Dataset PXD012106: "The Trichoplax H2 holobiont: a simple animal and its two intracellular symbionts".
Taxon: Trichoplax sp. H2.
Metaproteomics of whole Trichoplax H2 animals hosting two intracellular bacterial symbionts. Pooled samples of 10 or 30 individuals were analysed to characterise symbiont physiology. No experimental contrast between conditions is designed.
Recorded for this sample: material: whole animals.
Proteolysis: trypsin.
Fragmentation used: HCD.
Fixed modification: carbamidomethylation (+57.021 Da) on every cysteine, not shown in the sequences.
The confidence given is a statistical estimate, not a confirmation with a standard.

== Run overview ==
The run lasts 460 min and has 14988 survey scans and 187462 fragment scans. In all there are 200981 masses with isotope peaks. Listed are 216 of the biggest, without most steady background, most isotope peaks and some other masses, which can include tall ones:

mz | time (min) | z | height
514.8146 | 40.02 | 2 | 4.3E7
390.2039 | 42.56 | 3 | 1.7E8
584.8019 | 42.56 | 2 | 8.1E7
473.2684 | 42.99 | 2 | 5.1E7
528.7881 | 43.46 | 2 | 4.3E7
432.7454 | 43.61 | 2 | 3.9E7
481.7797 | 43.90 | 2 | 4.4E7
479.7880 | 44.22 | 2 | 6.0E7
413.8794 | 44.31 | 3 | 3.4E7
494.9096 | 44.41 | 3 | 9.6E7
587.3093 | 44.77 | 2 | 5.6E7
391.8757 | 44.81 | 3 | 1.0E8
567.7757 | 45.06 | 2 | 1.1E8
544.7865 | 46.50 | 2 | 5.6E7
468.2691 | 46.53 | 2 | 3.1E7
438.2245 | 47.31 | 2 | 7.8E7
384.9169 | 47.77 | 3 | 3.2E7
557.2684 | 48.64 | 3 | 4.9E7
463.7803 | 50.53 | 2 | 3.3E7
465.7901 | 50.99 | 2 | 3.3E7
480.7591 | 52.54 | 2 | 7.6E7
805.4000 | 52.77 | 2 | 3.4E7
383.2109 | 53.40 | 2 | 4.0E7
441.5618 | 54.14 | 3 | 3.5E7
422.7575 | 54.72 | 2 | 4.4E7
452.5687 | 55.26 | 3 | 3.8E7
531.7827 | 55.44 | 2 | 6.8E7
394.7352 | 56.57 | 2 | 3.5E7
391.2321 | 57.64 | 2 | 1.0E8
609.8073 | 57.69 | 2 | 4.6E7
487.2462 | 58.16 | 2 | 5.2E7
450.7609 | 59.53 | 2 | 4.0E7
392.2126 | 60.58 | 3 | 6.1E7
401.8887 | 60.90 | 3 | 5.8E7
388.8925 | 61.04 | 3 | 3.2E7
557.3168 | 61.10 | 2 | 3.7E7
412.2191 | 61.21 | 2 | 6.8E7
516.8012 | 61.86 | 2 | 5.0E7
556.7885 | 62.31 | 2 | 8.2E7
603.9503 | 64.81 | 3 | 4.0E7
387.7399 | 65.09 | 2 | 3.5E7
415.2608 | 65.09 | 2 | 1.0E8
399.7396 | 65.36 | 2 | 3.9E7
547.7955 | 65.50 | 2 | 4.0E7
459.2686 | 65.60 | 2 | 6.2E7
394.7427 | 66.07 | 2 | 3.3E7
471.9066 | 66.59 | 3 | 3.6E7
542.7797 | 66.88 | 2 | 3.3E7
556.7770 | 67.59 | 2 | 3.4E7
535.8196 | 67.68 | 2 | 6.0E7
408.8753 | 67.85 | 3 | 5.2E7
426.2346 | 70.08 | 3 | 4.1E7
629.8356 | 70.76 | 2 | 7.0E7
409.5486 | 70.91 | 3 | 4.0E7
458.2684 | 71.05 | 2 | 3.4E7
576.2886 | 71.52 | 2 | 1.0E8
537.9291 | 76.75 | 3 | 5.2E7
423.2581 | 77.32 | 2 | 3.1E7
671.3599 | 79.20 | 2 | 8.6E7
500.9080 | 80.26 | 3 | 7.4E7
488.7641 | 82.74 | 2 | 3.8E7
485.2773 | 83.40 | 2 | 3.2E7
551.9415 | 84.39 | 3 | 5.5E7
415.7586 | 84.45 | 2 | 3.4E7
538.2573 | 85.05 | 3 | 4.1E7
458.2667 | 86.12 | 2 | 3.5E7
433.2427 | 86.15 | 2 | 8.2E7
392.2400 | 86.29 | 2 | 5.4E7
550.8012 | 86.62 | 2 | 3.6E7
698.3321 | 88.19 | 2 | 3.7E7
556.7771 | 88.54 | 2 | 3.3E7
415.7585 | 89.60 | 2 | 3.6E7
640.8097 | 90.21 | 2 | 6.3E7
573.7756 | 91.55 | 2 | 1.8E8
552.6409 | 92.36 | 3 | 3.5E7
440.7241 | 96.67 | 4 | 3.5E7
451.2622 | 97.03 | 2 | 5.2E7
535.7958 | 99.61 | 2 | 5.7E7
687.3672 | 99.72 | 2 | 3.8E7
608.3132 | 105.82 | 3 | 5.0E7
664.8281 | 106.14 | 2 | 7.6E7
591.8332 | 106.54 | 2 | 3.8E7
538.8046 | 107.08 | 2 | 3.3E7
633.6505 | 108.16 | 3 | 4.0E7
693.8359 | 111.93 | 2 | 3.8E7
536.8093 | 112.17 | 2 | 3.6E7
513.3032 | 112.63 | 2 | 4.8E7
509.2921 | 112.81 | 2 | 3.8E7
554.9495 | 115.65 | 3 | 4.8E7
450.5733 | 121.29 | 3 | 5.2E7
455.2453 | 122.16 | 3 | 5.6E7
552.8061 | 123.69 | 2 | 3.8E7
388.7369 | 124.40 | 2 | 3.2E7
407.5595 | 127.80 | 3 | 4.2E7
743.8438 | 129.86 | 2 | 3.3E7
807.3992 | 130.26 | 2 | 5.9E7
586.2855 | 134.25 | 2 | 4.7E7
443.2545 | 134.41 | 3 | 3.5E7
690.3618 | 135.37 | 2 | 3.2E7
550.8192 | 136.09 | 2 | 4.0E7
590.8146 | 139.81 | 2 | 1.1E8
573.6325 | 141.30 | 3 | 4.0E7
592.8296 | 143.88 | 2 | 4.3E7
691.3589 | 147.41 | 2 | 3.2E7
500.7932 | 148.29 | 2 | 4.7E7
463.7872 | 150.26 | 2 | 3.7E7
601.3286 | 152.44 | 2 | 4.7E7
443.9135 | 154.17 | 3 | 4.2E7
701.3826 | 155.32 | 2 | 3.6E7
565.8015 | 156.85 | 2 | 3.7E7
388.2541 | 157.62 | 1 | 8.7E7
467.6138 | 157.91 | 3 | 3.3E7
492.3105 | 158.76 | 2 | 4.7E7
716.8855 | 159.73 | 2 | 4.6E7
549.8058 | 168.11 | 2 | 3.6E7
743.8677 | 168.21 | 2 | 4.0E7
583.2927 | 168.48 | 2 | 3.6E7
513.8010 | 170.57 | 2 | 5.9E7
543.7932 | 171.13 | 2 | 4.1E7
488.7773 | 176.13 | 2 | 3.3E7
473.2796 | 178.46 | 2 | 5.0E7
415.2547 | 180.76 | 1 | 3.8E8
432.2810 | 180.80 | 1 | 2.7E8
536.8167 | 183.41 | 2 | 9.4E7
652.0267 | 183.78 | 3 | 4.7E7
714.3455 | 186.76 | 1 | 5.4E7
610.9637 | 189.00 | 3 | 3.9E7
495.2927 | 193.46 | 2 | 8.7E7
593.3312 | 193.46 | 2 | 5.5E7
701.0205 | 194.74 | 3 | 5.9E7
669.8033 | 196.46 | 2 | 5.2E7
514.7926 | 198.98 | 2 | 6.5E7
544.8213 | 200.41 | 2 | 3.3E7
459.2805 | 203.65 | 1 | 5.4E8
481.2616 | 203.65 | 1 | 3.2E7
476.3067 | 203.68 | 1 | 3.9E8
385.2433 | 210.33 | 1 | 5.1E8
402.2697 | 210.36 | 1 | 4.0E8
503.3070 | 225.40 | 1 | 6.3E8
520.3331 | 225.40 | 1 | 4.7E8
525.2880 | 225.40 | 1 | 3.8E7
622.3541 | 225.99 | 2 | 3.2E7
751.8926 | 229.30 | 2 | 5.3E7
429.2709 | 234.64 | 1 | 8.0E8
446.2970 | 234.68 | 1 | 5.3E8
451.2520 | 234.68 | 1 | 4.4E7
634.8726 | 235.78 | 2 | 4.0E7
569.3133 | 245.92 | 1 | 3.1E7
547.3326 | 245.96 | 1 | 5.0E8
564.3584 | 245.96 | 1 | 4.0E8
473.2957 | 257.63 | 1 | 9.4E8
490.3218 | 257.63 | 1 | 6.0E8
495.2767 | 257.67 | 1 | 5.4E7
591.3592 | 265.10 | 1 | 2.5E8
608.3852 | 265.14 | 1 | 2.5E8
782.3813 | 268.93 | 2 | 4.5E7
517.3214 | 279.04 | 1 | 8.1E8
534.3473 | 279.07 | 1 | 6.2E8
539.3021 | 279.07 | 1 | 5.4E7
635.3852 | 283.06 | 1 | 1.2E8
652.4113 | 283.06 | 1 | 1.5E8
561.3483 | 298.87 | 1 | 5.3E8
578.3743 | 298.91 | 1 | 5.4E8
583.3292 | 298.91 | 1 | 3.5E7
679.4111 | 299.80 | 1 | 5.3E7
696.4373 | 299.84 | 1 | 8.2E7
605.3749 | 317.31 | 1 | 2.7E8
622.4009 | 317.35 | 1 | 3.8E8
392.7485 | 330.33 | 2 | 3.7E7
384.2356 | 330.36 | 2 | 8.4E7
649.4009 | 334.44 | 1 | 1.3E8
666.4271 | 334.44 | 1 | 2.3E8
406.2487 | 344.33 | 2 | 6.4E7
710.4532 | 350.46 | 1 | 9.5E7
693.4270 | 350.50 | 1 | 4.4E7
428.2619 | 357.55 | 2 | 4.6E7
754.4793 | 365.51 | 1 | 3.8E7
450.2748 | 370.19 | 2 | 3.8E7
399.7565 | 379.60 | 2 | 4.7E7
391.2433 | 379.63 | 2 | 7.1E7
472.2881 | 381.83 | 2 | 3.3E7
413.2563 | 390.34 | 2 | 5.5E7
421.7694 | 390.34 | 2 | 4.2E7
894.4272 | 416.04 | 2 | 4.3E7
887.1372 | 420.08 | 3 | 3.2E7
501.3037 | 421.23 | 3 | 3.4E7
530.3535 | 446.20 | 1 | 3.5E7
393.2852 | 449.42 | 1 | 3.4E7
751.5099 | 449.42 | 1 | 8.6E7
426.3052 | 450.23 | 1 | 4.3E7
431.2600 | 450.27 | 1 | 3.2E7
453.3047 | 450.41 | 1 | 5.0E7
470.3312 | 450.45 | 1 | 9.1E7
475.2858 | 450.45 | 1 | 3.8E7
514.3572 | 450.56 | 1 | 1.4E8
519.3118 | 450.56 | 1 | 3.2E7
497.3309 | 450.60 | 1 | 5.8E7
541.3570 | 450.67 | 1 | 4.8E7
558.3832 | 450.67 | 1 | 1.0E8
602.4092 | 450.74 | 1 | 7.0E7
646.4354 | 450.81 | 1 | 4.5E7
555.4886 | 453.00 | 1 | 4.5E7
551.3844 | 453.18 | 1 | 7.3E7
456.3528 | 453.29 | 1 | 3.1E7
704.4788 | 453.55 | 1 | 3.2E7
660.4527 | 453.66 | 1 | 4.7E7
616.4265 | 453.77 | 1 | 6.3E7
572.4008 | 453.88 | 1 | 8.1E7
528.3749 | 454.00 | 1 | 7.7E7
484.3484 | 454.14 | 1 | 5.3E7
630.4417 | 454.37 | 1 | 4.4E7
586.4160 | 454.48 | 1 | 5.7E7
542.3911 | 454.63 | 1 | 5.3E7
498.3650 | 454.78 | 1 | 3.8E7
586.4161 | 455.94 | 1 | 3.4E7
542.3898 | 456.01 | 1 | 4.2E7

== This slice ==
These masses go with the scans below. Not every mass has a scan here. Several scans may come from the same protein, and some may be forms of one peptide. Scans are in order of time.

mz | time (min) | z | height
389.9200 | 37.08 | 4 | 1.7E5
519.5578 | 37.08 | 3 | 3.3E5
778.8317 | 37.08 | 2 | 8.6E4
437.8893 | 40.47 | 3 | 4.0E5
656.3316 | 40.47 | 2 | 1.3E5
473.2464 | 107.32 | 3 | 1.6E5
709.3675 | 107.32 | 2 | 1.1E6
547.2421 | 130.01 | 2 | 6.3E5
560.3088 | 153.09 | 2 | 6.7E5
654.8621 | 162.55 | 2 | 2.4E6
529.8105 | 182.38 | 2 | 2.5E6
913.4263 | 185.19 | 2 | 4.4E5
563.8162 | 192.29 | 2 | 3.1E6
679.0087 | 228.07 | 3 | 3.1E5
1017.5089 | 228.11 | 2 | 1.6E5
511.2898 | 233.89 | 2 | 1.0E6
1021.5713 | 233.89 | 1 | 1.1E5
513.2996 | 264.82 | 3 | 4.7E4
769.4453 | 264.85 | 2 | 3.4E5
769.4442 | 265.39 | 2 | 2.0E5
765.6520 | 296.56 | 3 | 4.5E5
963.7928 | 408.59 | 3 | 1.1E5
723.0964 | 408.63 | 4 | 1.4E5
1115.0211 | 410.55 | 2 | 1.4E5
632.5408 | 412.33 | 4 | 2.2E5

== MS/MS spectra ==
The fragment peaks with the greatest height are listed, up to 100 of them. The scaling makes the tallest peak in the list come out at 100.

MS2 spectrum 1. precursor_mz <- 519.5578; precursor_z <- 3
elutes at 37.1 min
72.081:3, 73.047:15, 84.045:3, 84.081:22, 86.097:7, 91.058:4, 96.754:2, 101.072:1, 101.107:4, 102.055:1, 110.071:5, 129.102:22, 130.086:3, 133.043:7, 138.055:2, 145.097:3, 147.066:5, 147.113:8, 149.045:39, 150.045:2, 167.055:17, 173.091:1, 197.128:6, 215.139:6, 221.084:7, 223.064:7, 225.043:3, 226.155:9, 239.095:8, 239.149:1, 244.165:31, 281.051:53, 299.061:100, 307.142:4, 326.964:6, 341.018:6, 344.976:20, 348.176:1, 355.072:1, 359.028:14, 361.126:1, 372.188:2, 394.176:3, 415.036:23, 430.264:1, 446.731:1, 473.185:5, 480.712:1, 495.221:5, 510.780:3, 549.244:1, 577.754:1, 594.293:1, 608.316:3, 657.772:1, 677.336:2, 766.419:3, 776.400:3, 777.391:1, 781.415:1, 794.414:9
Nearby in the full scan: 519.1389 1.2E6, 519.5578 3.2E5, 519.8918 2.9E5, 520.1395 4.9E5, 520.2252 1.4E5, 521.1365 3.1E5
Candidate: ELCGHHNDVTSCK
How sure: 0.90
From: Uncharacterized protein (TRIADDRAFT_60810, B3S907, Trichoplax adhaerens)
Ion assignments: {"129.102": "y1-H2O", "84.081": "immonium K-NH3", "147.113": "y1", "133.043": "immonium C(cam)", "86.097": "immonium L/I", "215.139": "a2", "473.185": "b8-H2O²⁺", "110.071": "immonium H", "495.221": "y4", "101.107": "immonium K", "307.142": "y2", "130.086": "y1-NH3", "72.081": "immonium V", "84.045": "immonium E-H2O", "394.176": "y3", "577.754": "y10²⁺", "549.244": "y9²⁺", "657.772": "y11²⁺", "102.055": "a1", "594.293": "y5", "480.712": "y8²⁺"}
Likely also present: KQDHVSVPK, 2+, precursor 519.29. Ions: y2 244.165, b3 372.188, y4 430.264, b5 608.316, y7 781.415, b7 794.414

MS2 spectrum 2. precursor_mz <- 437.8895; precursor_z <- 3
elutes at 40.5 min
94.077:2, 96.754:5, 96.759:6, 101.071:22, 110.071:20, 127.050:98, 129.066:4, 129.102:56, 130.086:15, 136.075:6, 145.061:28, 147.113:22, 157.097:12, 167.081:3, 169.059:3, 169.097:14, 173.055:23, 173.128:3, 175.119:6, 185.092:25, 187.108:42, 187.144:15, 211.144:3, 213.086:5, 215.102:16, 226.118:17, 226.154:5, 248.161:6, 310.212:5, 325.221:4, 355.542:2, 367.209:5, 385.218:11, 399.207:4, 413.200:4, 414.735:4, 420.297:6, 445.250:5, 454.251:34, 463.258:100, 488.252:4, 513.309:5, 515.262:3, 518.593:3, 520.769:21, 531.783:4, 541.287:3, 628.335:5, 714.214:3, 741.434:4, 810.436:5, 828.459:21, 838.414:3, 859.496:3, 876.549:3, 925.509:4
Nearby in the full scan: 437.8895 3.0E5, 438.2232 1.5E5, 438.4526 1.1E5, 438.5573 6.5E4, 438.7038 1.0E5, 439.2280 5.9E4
Candidate: GDVDPSIDKHTK
How sure: 0.99
From: Uncharacterized protein (TRIADDRAFT_58934, B3S430, Trichoplax adhaerens)
Ion assignments: {"463.258": "y8²⁺", "129.102": "y1-H2O", "187.108": "DV-CO internal", "454.251": "y8-H2O²⁺", "145.061": "a2", "185.092": "PS internal", "173.055": "b2", "147.113": "y1", "520.769": "y9²⁺", "828.459": "y7", "110.071": "immonium H", "215.102": "DV internal", "130.086": "y1-NH3", "157.097": "PS-CO internal", "385.218": "y3", "248.161": "y2", "810.436": "y7-H2O", "628.335": "y5", "367.209": "y3-H2O", "513.309": "y4", "213.086": "DP internal", "414.735": "y7²⁺", "925.509": "y8", "741.434": "y6", "413.200": "DPSI internal", "167.081": "PS-H2O internal"}

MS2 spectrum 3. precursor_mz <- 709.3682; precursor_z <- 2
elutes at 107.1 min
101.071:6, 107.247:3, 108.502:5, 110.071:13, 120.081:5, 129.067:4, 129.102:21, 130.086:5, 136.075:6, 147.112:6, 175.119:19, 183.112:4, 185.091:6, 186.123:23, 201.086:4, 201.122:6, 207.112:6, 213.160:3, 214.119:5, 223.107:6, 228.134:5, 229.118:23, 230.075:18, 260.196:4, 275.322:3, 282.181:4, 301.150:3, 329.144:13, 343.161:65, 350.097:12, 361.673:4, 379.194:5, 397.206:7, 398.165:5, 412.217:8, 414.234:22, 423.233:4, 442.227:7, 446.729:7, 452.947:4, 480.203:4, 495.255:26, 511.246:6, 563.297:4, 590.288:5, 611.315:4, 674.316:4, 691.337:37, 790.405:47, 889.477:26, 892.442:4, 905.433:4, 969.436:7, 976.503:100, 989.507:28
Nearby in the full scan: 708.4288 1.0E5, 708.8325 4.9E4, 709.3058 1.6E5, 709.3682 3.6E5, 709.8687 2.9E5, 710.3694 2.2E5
Candidate: IDNVSVVTTQGER
How sure: 0.99
From: FAD-dependent oxidoreductase domain-containing protein 1 (TRIADDRAFT_50587, B3S2T5, Trichoplax adhaerens)
Ion assignments: {"976.503": "y9", "343.161": "b3", "790.405": "y7", "691.337": "y6", "889.477": "y8", "229.118": "b2", "186.123": "NV-CO internal", "414.234": "a4", "175.119": "y1", "230.075": "DN internal", "329.144": "DNV internal", "442.227": "b4", "511.246": "b5-H2O", "101.071": "immonium Q", "201.122": "a2", "214.119": "NV internal", "590.288": "y5", "674.316": "y6-NH3", "301.150": "NVS internal"}

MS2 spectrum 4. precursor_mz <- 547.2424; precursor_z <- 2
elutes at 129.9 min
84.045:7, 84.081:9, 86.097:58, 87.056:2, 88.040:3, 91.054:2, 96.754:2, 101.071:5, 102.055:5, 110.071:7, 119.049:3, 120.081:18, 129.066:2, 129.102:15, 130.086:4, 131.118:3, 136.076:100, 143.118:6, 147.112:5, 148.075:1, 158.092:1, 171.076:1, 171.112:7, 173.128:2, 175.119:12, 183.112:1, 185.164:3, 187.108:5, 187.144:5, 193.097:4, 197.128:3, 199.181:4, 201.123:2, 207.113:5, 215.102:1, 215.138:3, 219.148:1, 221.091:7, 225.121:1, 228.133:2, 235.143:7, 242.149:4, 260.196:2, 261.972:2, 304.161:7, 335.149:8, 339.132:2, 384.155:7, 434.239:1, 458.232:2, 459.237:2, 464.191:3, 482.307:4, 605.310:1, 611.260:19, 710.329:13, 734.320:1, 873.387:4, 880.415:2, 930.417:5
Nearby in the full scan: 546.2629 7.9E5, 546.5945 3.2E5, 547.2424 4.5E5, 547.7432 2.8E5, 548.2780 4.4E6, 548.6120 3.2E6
Candidate: YGYVFECR
How sure: 0.99
From: FAD-dependent oxidoreductase domain-containing protein 1 (TRIADDRAFT_50587, B3S2T5, Trichoplax adhaerens)
Ion assignments: {"136.076": "immonium Y", "611.260": "y4", "120.081": "immonium F", "710.329": "y5", "175.119": "y1", "335.149": "y2", "84.045": "immonium E-H2O", "221.091": "b2", "384.155": "b3", "930.417": "y7", "102.055": "immonium E", "193.097": "a2", "873.387": "y6", "464.191": "y3", "158.092": "y1-NH3"}

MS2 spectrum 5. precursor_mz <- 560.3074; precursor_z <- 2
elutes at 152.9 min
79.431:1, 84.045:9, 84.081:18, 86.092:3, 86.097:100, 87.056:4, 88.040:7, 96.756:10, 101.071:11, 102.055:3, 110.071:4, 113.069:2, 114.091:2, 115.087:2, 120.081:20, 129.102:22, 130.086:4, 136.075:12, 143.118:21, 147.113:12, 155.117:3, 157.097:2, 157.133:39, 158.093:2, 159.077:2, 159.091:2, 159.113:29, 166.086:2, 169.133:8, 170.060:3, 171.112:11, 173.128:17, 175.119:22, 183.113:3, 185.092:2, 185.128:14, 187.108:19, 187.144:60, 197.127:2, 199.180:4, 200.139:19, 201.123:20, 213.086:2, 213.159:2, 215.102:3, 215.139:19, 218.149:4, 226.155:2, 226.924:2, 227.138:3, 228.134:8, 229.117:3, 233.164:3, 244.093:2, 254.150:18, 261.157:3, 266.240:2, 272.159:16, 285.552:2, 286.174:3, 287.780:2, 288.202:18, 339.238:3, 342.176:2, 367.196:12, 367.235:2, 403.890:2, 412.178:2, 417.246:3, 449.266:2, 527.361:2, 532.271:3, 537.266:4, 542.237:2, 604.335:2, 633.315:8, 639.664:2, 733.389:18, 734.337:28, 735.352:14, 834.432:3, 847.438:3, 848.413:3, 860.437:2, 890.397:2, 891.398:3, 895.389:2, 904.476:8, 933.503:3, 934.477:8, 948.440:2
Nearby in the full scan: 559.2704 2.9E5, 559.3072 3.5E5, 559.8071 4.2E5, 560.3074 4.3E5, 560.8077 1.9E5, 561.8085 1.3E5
Candidate: SVVTPVGDAFK
How sure: 0.98
From: Uncharacterized protein (TRIADDRAFT_58934, B3S430, Trichoplax adhaerens)
Ion assignments: {"159.113": "a2", "129.102": "y1-H2O", "120.081": "immonium F", "187.108": "b2", "84.081": "immonium K-NH3", "733.389": "y7", "367.196": "y7²⁺", "147.113": "y1", "88.040": "immonium D", "130.086": "y1-NH3", "537.266": "y5", "933.503": "y9", "286.174": "b3", "834.432": "y8"}

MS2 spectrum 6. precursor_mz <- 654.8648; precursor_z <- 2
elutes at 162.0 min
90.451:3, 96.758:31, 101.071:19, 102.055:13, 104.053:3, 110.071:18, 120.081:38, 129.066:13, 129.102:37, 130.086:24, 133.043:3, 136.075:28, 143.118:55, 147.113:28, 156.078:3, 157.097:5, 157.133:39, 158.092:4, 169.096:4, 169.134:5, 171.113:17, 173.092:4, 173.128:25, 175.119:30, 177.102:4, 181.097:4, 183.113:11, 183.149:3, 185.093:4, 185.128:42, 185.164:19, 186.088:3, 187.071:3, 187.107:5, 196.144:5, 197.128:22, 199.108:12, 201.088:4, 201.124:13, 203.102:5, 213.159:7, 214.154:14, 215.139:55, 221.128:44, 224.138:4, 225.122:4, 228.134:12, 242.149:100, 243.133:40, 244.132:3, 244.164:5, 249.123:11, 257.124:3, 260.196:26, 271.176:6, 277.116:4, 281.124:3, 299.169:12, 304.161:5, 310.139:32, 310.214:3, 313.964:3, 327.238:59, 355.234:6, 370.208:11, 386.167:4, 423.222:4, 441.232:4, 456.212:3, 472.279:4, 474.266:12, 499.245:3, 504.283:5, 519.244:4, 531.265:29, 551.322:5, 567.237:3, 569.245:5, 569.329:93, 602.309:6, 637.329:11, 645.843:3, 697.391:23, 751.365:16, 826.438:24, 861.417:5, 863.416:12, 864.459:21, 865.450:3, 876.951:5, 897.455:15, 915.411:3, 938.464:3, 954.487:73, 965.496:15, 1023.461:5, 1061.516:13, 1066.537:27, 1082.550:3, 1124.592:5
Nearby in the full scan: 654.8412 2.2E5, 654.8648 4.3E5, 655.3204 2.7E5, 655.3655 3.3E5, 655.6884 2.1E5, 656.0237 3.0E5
Candidate: LAGIGAEGAPPDLK
How sure: 0.99
From: FAD-dependent oxidoreductase domain-containing protein 1 (TRIADDRAFT_50587, B3S2T5, Trichoplax adhaerens)
Ion assignments: {"242.149": "b3", "569.329": "y5", "954.487": "y10", "327.238": "a4", "185.128": "b2", "157.133": "a2", "129.102": "y1-H2O", "310.139": "PPD internal", "147.113": "y1", "260.196": "y2", "130.086": "y1-NH3", "697.391": "y7", "214.154": "a3", "102.055": "immonium E", "299.169": "AGIG internal", "228.134": "GIG internal", "355.234": "b4", "1124.592": "y12", "551.322": "y5-H2O", "423.222": "PPDL internal", "224.138": "b3-H2O", "472.279": "y4"}

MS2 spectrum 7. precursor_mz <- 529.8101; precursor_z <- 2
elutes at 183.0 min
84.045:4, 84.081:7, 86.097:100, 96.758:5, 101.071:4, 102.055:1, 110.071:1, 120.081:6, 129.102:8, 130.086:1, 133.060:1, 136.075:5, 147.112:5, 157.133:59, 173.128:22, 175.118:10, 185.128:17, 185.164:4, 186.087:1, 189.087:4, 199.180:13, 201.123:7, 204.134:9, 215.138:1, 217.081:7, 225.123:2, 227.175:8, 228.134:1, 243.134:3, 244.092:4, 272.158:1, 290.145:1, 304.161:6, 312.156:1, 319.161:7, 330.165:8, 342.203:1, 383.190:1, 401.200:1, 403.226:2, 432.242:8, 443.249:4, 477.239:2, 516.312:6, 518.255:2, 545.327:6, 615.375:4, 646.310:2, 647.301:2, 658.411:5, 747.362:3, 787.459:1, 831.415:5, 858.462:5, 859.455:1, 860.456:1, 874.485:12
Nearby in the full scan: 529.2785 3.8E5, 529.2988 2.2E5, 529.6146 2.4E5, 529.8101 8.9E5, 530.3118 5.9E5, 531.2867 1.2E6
Candidate: AISELILDGK
How sure: 0.80
Next best: AISELIIDGK (0.20)
The sequence fits with Ile and with Leu.
From: FAD-dependent oxidoreductase domain-containing protein 1 (TRIADDRAFT_50587, B3S2T5, Trichoplax adhaerens)
Ion assignments, taking the likeliest candidate: {"86.097": "immonium L/I", "157.133": "a2", "173.128": "IS-CO internal", "185.128": "b2", "199.180": "LI-CO internal", "874.485": "y8", "204.134": "y2", "330.165": "ISE internal", "227.175": "LI internal", "432.242": "y4", "129.102": "y1-H2O", "217.081": "SE internal", "201.123": "IS internal", "319.161": "y3", "84.081": "immonium K-NH3", "545.327": "y5", "658.411": "y6", "147.112": "y1", "84.045": "immonium E-H2O", "443.249": "ISEL internal", "189.087": "SE-CO internal", "243.134": "EL internal", "225.123": "EL-H2O internal", "787.459": "y7", "383.190": "b4-H2O", "130.086": "y1-NH3", "102.055": "immonium E", "312.156": "ISE-H2O internal", "272.158": "b3", "215.138": "EL-CO internal", "342.203": "ILD internal", "401.200": "b4"}
Likely also present: IANADQLLTQDVER, 3+, precursor 529.28. Ions: y1 175.118, y2 304.161, y3 403.226, y4 518.255, y5 646.310, y6 747.362

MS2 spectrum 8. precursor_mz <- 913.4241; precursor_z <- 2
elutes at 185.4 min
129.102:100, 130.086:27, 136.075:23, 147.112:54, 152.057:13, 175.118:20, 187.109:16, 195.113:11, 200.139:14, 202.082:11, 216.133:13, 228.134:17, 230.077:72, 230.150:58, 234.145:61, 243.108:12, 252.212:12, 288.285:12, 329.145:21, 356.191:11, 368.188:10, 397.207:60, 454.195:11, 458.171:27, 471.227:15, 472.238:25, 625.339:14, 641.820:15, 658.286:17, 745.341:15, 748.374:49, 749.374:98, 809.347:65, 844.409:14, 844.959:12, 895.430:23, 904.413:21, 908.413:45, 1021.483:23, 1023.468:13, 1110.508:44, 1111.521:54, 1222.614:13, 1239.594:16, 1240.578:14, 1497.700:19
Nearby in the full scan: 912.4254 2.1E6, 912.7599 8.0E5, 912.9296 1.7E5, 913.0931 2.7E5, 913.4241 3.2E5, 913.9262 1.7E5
Candidate: NDVSFNQLVTEM(ox)QER
How sure: 0.90
From: Calcineurin-like phosphoesterase domain-containing protein (TRIADDRAFT_54665, B3RSN1, Trichoplax adhaerens)
Ion assignments: {"230.077": "b2", "809.347": "y6", "908.413": "y7", "904.413": "precursor-H2O²⁺", "329.145": "b3", "175.118": "y1", "1497.700": "y12", "844.409": "y7-CH4SO", "202.082": "a2", "356.191": "NQL internal"}

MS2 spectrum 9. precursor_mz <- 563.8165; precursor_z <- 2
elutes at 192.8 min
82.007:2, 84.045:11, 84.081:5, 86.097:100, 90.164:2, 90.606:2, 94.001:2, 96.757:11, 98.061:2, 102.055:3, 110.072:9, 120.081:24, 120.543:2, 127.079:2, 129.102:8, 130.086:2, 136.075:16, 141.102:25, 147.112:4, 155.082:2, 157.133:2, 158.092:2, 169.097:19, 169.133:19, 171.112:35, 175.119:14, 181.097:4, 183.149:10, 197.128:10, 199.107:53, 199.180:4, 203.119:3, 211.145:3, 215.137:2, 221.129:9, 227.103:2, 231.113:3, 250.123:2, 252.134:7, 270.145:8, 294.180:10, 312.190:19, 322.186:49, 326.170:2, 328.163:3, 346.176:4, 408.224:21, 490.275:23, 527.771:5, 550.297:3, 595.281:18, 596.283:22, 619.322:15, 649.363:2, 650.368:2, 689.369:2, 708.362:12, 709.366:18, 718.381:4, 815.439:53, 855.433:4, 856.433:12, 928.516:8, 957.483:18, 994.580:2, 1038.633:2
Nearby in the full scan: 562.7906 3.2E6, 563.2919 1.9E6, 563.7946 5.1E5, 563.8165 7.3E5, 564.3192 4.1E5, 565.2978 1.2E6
Candidate: TPLPVEPFAR
How sure: 0.99
From: FAD-dependent oxidoreductase domain-containing protein 1 (TRIADDRAFT_50587, B3S2T5, Trichoplax adhaerens)
Ion assignments: {"86.097": "immonium L/I", "815.439": "y7", "199.107": "b2", "171.112": "a2", "120.081": "immonium F", "490.275": "y4", "408.224": "y7²⁺", "169.133": "PV-CO internal", "312.190": "b3", "619.322": "y5", "175.119": "y1", "84.045": "immonium E-H2O", "197.128": "PV internal", "183.149": "PL-CO internal", "294.180": "b3-H2O", "928.516": "y8", "181.097": "b2-H2O", "718.381": "y6", "102.055": "immonium E", "211.145": "PL internal", "227.103": "EP internal", "326.170": "PVE internal", "158.092": "y1-NH3"}
Likely also present: APTFLGTDFR, 2+, precursor 562.79. Ions: b2 169.097, b3 270.145, y2 322.186, y5 595.281, y6 708.362, y7 855.433

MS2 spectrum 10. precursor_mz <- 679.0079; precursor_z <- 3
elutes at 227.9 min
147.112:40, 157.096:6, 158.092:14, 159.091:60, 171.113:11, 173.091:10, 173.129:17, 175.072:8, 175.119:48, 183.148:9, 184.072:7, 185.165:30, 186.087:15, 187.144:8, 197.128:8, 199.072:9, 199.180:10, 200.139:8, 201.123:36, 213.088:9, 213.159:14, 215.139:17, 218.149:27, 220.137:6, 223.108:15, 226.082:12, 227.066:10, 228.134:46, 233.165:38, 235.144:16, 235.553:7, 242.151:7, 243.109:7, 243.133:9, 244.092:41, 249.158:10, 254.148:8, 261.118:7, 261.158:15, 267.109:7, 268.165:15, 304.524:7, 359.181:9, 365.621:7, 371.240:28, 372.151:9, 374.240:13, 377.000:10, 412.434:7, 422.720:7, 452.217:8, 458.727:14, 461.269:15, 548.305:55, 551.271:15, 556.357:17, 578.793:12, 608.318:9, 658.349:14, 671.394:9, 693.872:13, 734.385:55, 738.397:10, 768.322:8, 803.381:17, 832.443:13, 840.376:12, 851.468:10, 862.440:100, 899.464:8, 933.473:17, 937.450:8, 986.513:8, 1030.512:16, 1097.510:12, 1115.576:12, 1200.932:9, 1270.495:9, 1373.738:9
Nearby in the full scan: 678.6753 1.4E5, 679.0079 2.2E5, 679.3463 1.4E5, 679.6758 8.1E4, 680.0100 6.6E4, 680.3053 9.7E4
Candidate: ATINCGSVINAAGAWSSGVAK picked at isotope +1
How sure: 0.99
From: FAD-dependent oxidoreductase domain-containing protein 1 (TRIADDRAFT_50587, B3S2T5, Trichoplax adhaerens)
Ion assignments: {"862.440": "y9", "159.091": "immonium W", "734.385": "y7", "548.305": "y6", "228.134": "IN internal", "147.112": "y1", "201.123": "y2-NH3", "185.165": "VI-CO internal", "218.149": "y2", "215.139": "TI internal", "803.381": "b8", "933.473": "y10", "1030.512": "b10", "186.087": "NA internal", "551.271": "y12-NH3²⁺", "461.269": "y5", "268.165": "b3-H2O", "213.159": "VI internal", "158.092": "NA-CO internal", "458.727": "y10-NH3²⁺", "374.240": "y4", "171.113": "VA internal", "173.091": "b2", "359.181": "y7-NH3²⁺", "197.128": "TI-H2O internal", "986.513": "y11-H2O", "187.144": "TI-CO internal", "200.139": "y2-H2O", "175.072": "SS internal", "422.720": "y9-H2O²⁺", "157.096": "GV internal"}

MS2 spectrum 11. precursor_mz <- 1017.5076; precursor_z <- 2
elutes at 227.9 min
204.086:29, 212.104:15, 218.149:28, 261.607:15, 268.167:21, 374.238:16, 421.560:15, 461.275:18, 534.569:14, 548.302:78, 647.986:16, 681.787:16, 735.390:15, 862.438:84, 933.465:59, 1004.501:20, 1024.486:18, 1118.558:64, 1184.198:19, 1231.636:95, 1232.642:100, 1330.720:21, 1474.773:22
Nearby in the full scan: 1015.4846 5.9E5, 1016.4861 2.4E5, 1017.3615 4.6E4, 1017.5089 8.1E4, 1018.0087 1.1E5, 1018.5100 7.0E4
Candidate: ATINCGSVINAAGAWSSGVAK
How sure: 0.99
From: FAD-dependent oxidoreductase domain-containing protein 1 (TRIADDRAFT_50587, B3S2T5, Trichoplax adhaerens)
Ion assignments: {"1232.642": "y13 isotope", "1231.636": "y13", "862.438": "y9", "548.302": "y6", "1118.558": "y12", "933.465": "y10", "218.149": "y2", "1474.773": "y16", "1330.720": "y14", "268.167": "b3-H2O", "1004.501": "y11", "461.275": "y5", "374.238": "y4"}

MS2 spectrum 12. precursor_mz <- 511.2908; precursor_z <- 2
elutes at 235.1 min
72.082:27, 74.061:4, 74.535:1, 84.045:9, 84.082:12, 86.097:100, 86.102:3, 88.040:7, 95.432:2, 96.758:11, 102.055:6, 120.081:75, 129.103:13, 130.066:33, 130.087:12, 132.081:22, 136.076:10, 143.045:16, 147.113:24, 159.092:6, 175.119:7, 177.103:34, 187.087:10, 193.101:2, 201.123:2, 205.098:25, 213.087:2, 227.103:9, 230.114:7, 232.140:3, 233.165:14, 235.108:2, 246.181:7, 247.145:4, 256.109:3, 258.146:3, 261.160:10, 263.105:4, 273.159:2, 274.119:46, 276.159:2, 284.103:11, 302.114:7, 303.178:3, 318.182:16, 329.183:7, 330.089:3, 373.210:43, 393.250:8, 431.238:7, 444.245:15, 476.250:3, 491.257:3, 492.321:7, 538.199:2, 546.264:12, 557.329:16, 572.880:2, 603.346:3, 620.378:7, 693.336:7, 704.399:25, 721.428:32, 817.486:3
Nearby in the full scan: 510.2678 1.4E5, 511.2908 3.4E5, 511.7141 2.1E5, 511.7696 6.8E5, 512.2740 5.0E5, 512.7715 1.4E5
Candidate: GFLFLAPEK
How sure: 0.99
From: FAD-dependent oxidoreductase domain-containing protein 1 (TRIADDRAFT_50587, B3S2T5, Trichoplax adhaerens)
Ion assignments: {"86.097": "immonium L/I", "120.081": "immonium F", "373.210": "y3", "177.103": "a2", "704.399": "y6", "205.098": "b2", "147.113": "y1", "557.329": "y5", "318.182": "b3", "444.245": "y4", "233.165": "FL-CO internal", "129.103": "y1-H2O", "130.087": "y1-NH3", "84.082": "immonium K-NH3", "261.160": "FL internal", "187.087": "b2-H2O", "227.103": "PE internal", "84.045": "immonium E-H2O", "102.055": "immonium E", "817.486": "y7", "258.146": "y2-H2O", "276.159": "y2"}
Likely also present: DWTQVFVK, 2+, precursor 511.77. Ions: y2 246.181, b2 302.114, y3 393.250, y4 492.321, y5 620.378, y6 721.428

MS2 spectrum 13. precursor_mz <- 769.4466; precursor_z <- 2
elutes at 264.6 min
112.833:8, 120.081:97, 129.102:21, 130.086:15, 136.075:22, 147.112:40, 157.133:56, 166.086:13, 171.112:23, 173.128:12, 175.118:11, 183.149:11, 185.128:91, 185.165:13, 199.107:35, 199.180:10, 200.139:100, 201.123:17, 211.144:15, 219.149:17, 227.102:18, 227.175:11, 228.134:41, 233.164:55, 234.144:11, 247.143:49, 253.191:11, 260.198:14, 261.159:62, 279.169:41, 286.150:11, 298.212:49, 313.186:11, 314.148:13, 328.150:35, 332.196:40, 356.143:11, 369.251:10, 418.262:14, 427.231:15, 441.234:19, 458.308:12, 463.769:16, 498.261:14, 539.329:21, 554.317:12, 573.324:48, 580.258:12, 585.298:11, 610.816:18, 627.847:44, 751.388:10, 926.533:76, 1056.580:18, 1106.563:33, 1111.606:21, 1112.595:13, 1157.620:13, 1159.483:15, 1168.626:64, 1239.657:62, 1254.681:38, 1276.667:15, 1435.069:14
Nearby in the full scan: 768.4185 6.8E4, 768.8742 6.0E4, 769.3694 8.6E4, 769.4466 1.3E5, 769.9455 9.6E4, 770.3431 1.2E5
Candidate: LGIPTEILQPSEIK
How sure: 0.90
From: FAD-dependent oxidoreductase domain-containing protein 1 (TRIADDRAFT_50587, B3S2T5, Trichoplax adhaerens)
Ion assignments: {"573.324": "y5", "627.847": "y11²⁺", "147.112": "y1", "1254.681": "y11", "171.112": "b2", "129.102": "y1-H2O", "1056.580": "y9", "130.086": "y1-NH3", "260.198": "y2", "1157.620": "y10"}

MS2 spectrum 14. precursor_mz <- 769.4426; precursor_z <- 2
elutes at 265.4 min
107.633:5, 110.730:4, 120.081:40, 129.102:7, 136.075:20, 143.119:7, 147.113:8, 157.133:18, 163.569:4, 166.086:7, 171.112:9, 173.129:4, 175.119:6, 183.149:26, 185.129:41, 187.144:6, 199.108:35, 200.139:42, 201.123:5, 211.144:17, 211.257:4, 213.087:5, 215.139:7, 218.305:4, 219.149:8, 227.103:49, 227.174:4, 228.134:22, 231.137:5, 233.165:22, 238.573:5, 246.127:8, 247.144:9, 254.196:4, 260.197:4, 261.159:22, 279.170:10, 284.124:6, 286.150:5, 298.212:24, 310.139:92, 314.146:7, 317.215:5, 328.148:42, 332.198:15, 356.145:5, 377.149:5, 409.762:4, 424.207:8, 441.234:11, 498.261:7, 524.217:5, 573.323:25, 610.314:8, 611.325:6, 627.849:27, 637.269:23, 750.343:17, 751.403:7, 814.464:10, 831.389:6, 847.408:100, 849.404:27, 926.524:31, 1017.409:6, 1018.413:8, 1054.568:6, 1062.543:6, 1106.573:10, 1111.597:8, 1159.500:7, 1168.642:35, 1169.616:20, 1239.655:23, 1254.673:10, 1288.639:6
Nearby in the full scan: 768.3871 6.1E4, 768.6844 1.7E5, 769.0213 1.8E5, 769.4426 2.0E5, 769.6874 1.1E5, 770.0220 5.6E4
Candidate: ALIAGGGAPEIEVALR picked at isotope +1
How sure: 0.80
From: T-complex protein 1 subunit delta (TRIADDRAFT_63418, B3SAB2, Trichoplax adhaerens), if the peptide is right
Ion assignments: {"185.129": "b2", "1168.642": "y12", "926.524": "y8", "298.212": "b3", "1239.655": "y13", "157.133": "a2", "1111.597": "y11", "175.119": "y1", "611.325": "y13-H2O²⁺", "1054.568": "y10"}

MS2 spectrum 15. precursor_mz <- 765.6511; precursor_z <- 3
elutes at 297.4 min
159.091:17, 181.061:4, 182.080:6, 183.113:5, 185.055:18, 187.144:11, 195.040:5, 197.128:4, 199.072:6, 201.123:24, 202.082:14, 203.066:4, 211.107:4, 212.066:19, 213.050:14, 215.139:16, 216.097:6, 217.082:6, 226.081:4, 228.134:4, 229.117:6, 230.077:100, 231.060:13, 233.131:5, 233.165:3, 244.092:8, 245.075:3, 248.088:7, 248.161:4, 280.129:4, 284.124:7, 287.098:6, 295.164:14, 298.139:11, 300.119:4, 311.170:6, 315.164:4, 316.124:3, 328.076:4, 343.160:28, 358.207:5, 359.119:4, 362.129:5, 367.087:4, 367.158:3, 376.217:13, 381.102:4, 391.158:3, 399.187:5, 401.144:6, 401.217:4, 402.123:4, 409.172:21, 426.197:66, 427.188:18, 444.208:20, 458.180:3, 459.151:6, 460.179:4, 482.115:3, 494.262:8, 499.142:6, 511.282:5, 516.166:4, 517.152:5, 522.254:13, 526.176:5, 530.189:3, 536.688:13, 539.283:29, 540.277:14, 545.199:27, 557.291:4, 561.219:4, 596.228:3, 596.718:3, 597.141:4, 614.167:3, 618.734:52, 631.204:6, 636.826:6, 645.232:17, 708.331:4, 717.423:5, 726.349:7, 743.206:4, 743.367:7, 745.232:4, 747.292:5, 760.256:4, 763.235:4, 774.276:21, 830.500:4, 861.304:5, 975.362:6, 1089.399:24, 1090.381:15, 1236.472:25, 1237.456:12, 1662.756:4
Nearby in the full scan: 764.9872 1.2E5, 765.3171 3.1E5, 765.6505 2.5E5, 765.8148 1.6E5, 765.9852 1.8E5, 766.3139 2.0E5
Candidate: no peptide assigned

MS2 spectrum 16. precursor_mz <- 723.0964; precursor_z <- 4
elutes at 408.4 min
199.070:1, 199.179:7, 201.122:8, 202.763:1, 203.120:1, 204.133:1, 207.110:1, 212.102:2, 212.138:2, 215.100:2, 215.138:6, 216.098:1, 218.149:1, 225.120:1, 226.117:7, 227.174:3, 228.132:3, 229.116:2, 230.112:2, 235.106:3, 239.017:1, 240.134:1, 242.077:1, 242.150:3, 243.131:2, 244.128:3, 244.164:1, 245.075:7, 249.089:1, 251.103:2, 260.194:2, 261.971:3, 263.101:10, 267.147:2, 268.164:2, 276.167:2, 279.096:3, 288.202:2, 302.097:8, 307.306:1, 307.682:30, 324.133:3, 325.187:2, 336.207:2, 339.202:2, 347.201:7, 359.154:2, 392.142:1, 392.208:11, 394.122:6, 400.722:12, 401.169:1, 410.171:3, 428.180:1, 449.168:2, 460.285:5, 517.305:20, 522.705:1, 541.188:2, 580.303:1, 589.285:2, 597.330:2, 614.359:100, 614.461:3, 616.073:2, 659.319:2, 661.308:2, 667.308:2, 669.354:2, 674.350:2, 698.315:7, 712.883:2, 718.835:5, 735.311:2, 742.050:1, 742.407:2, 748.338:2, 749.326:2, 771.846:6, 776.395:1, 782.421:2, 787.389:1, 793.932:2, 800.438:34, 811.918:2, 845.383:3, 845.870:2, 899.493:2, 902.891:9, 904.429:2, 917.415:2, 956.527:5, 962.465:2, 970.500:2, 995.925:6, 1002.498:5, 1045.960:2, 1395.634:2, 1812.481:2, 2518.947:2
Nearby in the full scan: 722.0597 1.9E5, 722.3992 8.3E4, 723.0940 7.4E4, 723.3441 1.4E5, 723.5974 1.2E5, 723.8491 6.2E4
Candidate: DKDSSKLEVDYDFFDEGVWPGLATR
How sure: 0.99
From: FAD-dependent oxidoreductase domain-containing protein 1 (TRIADDRAFT_50587, B3S2T5, Trichoplax adhaerens)
Ion assignments: {"614.359": "y6", "800.438": "y7", "307.682": "y6²⁺", "517.305": "y5", "400.722": "y7²⁺", "392.208": "y7-NH3²⁺", "263.101": "DF internal", "902.891": "b15²⁺", "201.122": "EV-CO internal", "302.097": "DEG internal", "245.075": "DE internal", "347.201": "y3", "226.117": "b2-H2O", "698.315": "b12²⁺", "215.138": "LE-CO internal", "394.122": "DYD internal", "995.925": "b17²⁺", "771.846": "b13²⁺", "956.527": "y9", "460.285": "y4", "1002.498": "b9", "718.835": "precursor-NH3⁴⁺", "244.128": "b2", "279.096": "DY internal", "235.106": "DF-CO internal", "242.150": "GLA internal", "845.383": "b14²⁺", "410.171": "DFF internal", "243.131": "LE internal", "661.308": "b6", "782.421": "y7-H2O", "251.103": "DY-CO internal", "899.493": "y8", "268.164": "PGL internal", "1395.634": "b12", "339.202": "PGLA internal", "541.188": "DYDF internal", "215.100": "VD internal", "359.154": "b3", "597.330": "y6-NH3", "229.116": "EV internal", "276.167": "y2", "225.120": "LE-H2O internal", "428.180": "b4-H2O", "392.142": "FDE internal"}

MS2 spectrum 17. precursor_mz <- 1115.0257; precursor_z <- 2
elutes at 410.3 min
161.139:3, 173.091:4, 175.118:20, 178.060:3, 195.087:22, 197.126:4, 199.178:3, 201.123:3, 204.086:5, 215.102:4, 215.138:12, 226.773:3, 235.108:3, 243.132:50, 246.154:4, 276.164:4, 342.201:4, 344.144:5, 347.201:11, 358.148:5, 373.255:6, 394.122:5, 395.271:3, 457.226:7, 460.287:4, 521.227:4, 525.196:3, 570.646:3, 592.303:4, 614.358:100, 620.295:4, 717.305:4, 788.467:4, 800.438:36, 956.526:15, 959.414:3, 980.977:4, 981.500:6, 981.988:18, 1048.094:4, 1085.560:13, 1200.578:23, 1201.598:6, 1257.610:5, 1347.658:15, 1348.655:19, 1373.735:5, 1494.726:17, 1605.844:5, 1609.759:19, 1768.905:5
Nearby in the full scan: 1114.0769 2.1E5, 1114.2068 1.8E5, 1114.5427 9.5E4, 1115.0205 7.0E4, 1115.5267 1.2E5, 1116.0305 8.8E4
Compared with scan 16, the neutral mass is about 660.32 Da lighter. The peaks in common include scan 16's y2, y3, y4, y6, y7 and y9.
Candidate: LEVDYDFFDEGVWPGLATR
How sure: 0.99
From: FAD-dependent oxidoreductase domain-containing protein 1 (TRIADDRAFT_50587, B3S2T5, Trichoplax adhaerens)
Ion assignments: {"614.358": "y6", "243.132": "b2", "800.438": "y7", "175.118": "y1", "1609.759": "y14", "1348.655": "y12 isotope", "1494.726": "y13", "956.526": "y9", "1347.658": "y12", "1085.560": "y10", "215.138": "a2", "347.201": "y3", "457.226": "b4", "394.122": "DYD internal", "344.144": "EVD internal", "173.091": "AT internal", "460.287": "y4", "717.305": "b6-H2O", "342.201": "b3", "215.102": "VD internal", "276.164": "y2", "525.196": "DFFD internal"}

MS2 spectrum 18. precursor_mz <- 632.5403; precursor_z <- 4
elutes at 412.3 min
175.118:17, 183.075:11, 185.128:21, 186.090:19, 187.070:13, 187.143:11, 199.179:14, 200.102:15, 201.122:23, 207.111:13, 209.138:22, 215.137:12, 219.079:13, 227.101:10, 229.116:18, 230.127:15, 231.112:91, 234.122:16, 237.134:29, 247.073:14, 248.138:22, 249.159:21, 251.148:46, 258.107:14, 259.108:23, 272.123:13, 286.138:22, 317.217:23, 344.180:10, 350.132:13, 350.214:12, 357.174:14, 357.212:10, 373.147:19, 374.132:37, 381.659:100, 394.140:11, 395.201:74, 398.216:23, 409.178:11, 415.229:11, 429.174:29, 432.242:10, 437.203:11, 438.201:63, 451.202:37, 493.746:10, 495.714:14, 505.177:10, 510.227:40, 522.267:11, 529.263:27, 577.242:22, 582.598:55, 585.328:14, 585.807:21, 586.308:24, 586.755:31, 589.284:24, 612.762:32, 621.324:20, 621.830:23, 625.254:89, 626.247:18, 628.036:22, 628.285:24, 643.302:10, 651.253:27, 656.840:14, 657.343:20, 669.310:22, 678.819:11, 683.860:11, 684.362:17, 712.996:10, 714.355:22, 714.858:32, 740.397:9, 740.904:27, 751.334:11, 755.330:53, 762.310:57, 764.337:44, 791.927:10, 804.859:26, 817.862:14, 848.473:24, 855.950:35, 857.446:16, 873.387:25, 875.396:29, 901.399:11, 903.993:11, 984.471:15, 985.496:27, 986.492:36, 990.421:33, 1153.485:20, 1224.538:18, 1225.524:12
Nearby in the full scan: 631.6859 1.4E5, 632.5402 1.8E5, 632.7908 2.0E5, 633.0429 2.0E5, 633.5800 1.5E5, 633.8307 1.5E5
Candidate: QFDMFLHVGDIAYDLHDDYGR
How sure: 0.99
From: Calcineurin-like phosphoesterase domain-containing protein (TRIADDRAFT_54665, B3RSN1, Trichoplax adhaerens)
Ion assignments: {"381.659": "y6²⁺", "625.254": "y5", "395.201": "y3", "438.201": "y7²⁺", "762.310": "y6", "582.598": "y15³⁺", "755.330": "y13²⁺", "251.148": "LH internal", "764.337": "b6-H2O", "510.227": "y4", "451.202": "b7-H2O²⁺", "374.132": "b3-NH3", "990.421": "y8", "612.762": "y10²⁺", "586.755": "b10-H2O²⁺", "875.396": "y7", "237.134": "HV internal", "651.253": "b5-H2O", "804.859": "y14²⁺", "873.387": "y15²⁺", "628.285": "precursor-NH3⁴⁺", "201.122": "DI-CO internal", "259.108": "b2-NH3", "398.216": "FLH internal", "248.138": "a2", "669.310": "y11²⁺", "209.138": "HV-CO internal", "628.036": "precursor-H2O⁴⁺", "577.242": "y9²⁺", "286.138": "GDI internal", "185.128": "IA internal", "1153.485": "y9", "373.147": "b3-H2O", "229.116": "DI internal", "175.118": "y1", "357.174": "GDIA internal", "495.714": "y8²⁺", "247.073": "DM internal", "817.862": "b14-H2O²⁺", "350.132": "AYD internal", "272.123": "VGD internal", "219.079": "DM-CO internal", "350.214": "LHV internal", "394.140": "FDM internal", "678.819": "b12-H2O²⁺", "751.334": "y19³⁺", "901.399": "b7-H2O", "409.178": "HVGD internal", "505.177": "b4-NH3", "712.996": "y18³⁺", "643.302": "b11-H2O²⁺"}

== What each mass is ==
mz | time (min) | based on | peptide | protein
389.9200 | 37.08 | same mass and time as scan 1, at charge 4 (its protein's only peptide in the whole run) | ELCGHHNDVTSCK | Uncharacterized protein (B3S907) (rests on one peptide)
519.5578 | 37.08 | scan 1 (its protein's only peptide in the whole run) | ELCGHHNDVTSCK | Uncharacterized protein (B3S907) (rests on one peptide)
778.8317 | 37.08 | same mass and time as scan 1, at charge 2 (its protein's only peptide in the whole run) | ELCGHHNDVTSCK | Uncharacterized protein (B3S907) (rests on one peptide)
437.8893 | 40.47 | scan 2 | GDVDPSIDKHTK | Uncharacterized protein (B3S430)
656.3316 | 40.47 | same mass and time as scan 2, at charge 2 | GDVDPSIDKHTK | Uncharacterized protein (B3S430)
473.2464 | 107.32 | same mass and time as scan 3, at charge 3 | IDNVSVVTTQGER | FAD-dependent oxidoreductase domain-containing protein 1 (B3S2T5)
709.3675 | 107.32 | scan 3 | IDNVSVVTTQGER | FAD-dependent oxidoreductase domain-containing protein 1 (B3S2T5)
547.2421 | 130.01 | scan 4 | YGYVFECR | FAD-dependent oxidoreductase domain-containing protein 1 (B3S2T5)
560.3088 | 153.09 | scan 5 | SVVTPVGDAFK | Uncharacterized protein (B3S430)
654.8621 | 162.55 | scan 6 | LAGIGAEGAPPDLK | FAD-dependent oxidoreductase domain-containing protein 1 (B3S2T5)
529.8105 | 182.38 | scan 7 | AISELILDGK (I or L uncertain) | FAD-dependent oxidoreductase domain-containing protein 1 (B3S2T5)
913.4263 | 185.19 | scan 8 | NDVSFNQLVTEM(ox)QER | Calcineurin-like phosphoesterase domain-containing protein (B3RSN1)
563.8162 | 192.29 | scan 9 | TPLPVEPFAR | FAD-dependent oxidoreductase domain-containing protein 1 (B3S2T5)
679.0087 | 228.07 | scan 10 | ATINCGSVINAAGAWSSGVAK picked at isotope +1 | FAD-dependent oxidoreductase domain-containing protein 1 (B3S2T5)
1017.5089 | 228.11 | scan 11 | ATINCGSVINAAGAWSSGVAK | FAD-dependent oxidoreductase domain-containing protein 1 (B3S2T5)
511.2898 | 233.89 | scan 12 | GFLFLAPEK | FAD-dependent oxidoreductase domain-containing protein 1 (B3S2T5)
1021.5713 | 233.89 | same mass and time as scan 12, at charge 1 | GFLFLAPEK | FAD-dependent oxidoreductase domain-containing protein 1 (B3S2T5)
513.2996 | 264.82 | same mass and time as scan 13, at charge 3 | LGIPTEILQPSEIK | FAD-dependent oxidoreductase domain-containing protein 1 (B3S2T5)
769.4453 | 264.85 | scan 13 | LGIPTEILQPSEIK | FAD-dependent oxidoreductase domain-containing protein 1 (B3S2T5)
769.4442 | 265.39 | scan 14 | ALIAGGGAPEIEVALR picked at isotope +1 (uncertain) | T-complex protein 1 subunit delta (B3SAB2), if the peptide is right
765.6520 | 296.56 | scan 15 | unlabelled | -
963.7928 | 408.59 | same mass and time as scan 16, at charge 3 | DKDSSKLEVDYDFFDEGVWPGLATR | FAD-dependent oxidoreductase domain-containing protein 1 (B3S2T5)
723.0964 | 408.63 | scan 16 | DKDSSKLEVDYDFFDEGVWPGLATR | FAD-dependent oxidoreductase domain-containing protein 1 (B3S2T5)
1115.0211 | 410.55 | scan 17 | LEVDYDFFDEGVWPGLATR | FAD-dependent oxidoreductase domain-containing protein 1 (B3S2T5)
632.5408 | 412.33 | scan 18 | QFDMFLHVGDIAYDLHDDYGR | Calcineurin-like phosphoesterase domain-containing protein (B3RSN1)

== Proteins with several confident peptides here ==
- Scans 2 and 5: 2 peptides of Uncharacterized protein (TRIADDRAFT_58934, B3S430, Trichoplax adhaerens). These scans cover residues 619-630 and 1024-1034 of its 1261 residues.
- Scans 3, 4, 6, 7, 9, 10, 11, 12, 13, 16 and 17: 10 peptides of FAD-dependent oxidoreductase domain-containing protein 1 (TRIADDRAFT_50587, B3S2T5, Trichoplax adhaerens). These scans cover residues 119-127, 142-155, 214-279, 326-350 and 407-416 of its 442 residues.
- Scans 8 and 18: 2 peptides of Calcineurin-like phosphoesterase domain-containing protein (TRIADDRAFT_54665, B3RSN1, Trichoplax adhaerens). These scans cover residues 15-50 of its 211 residues.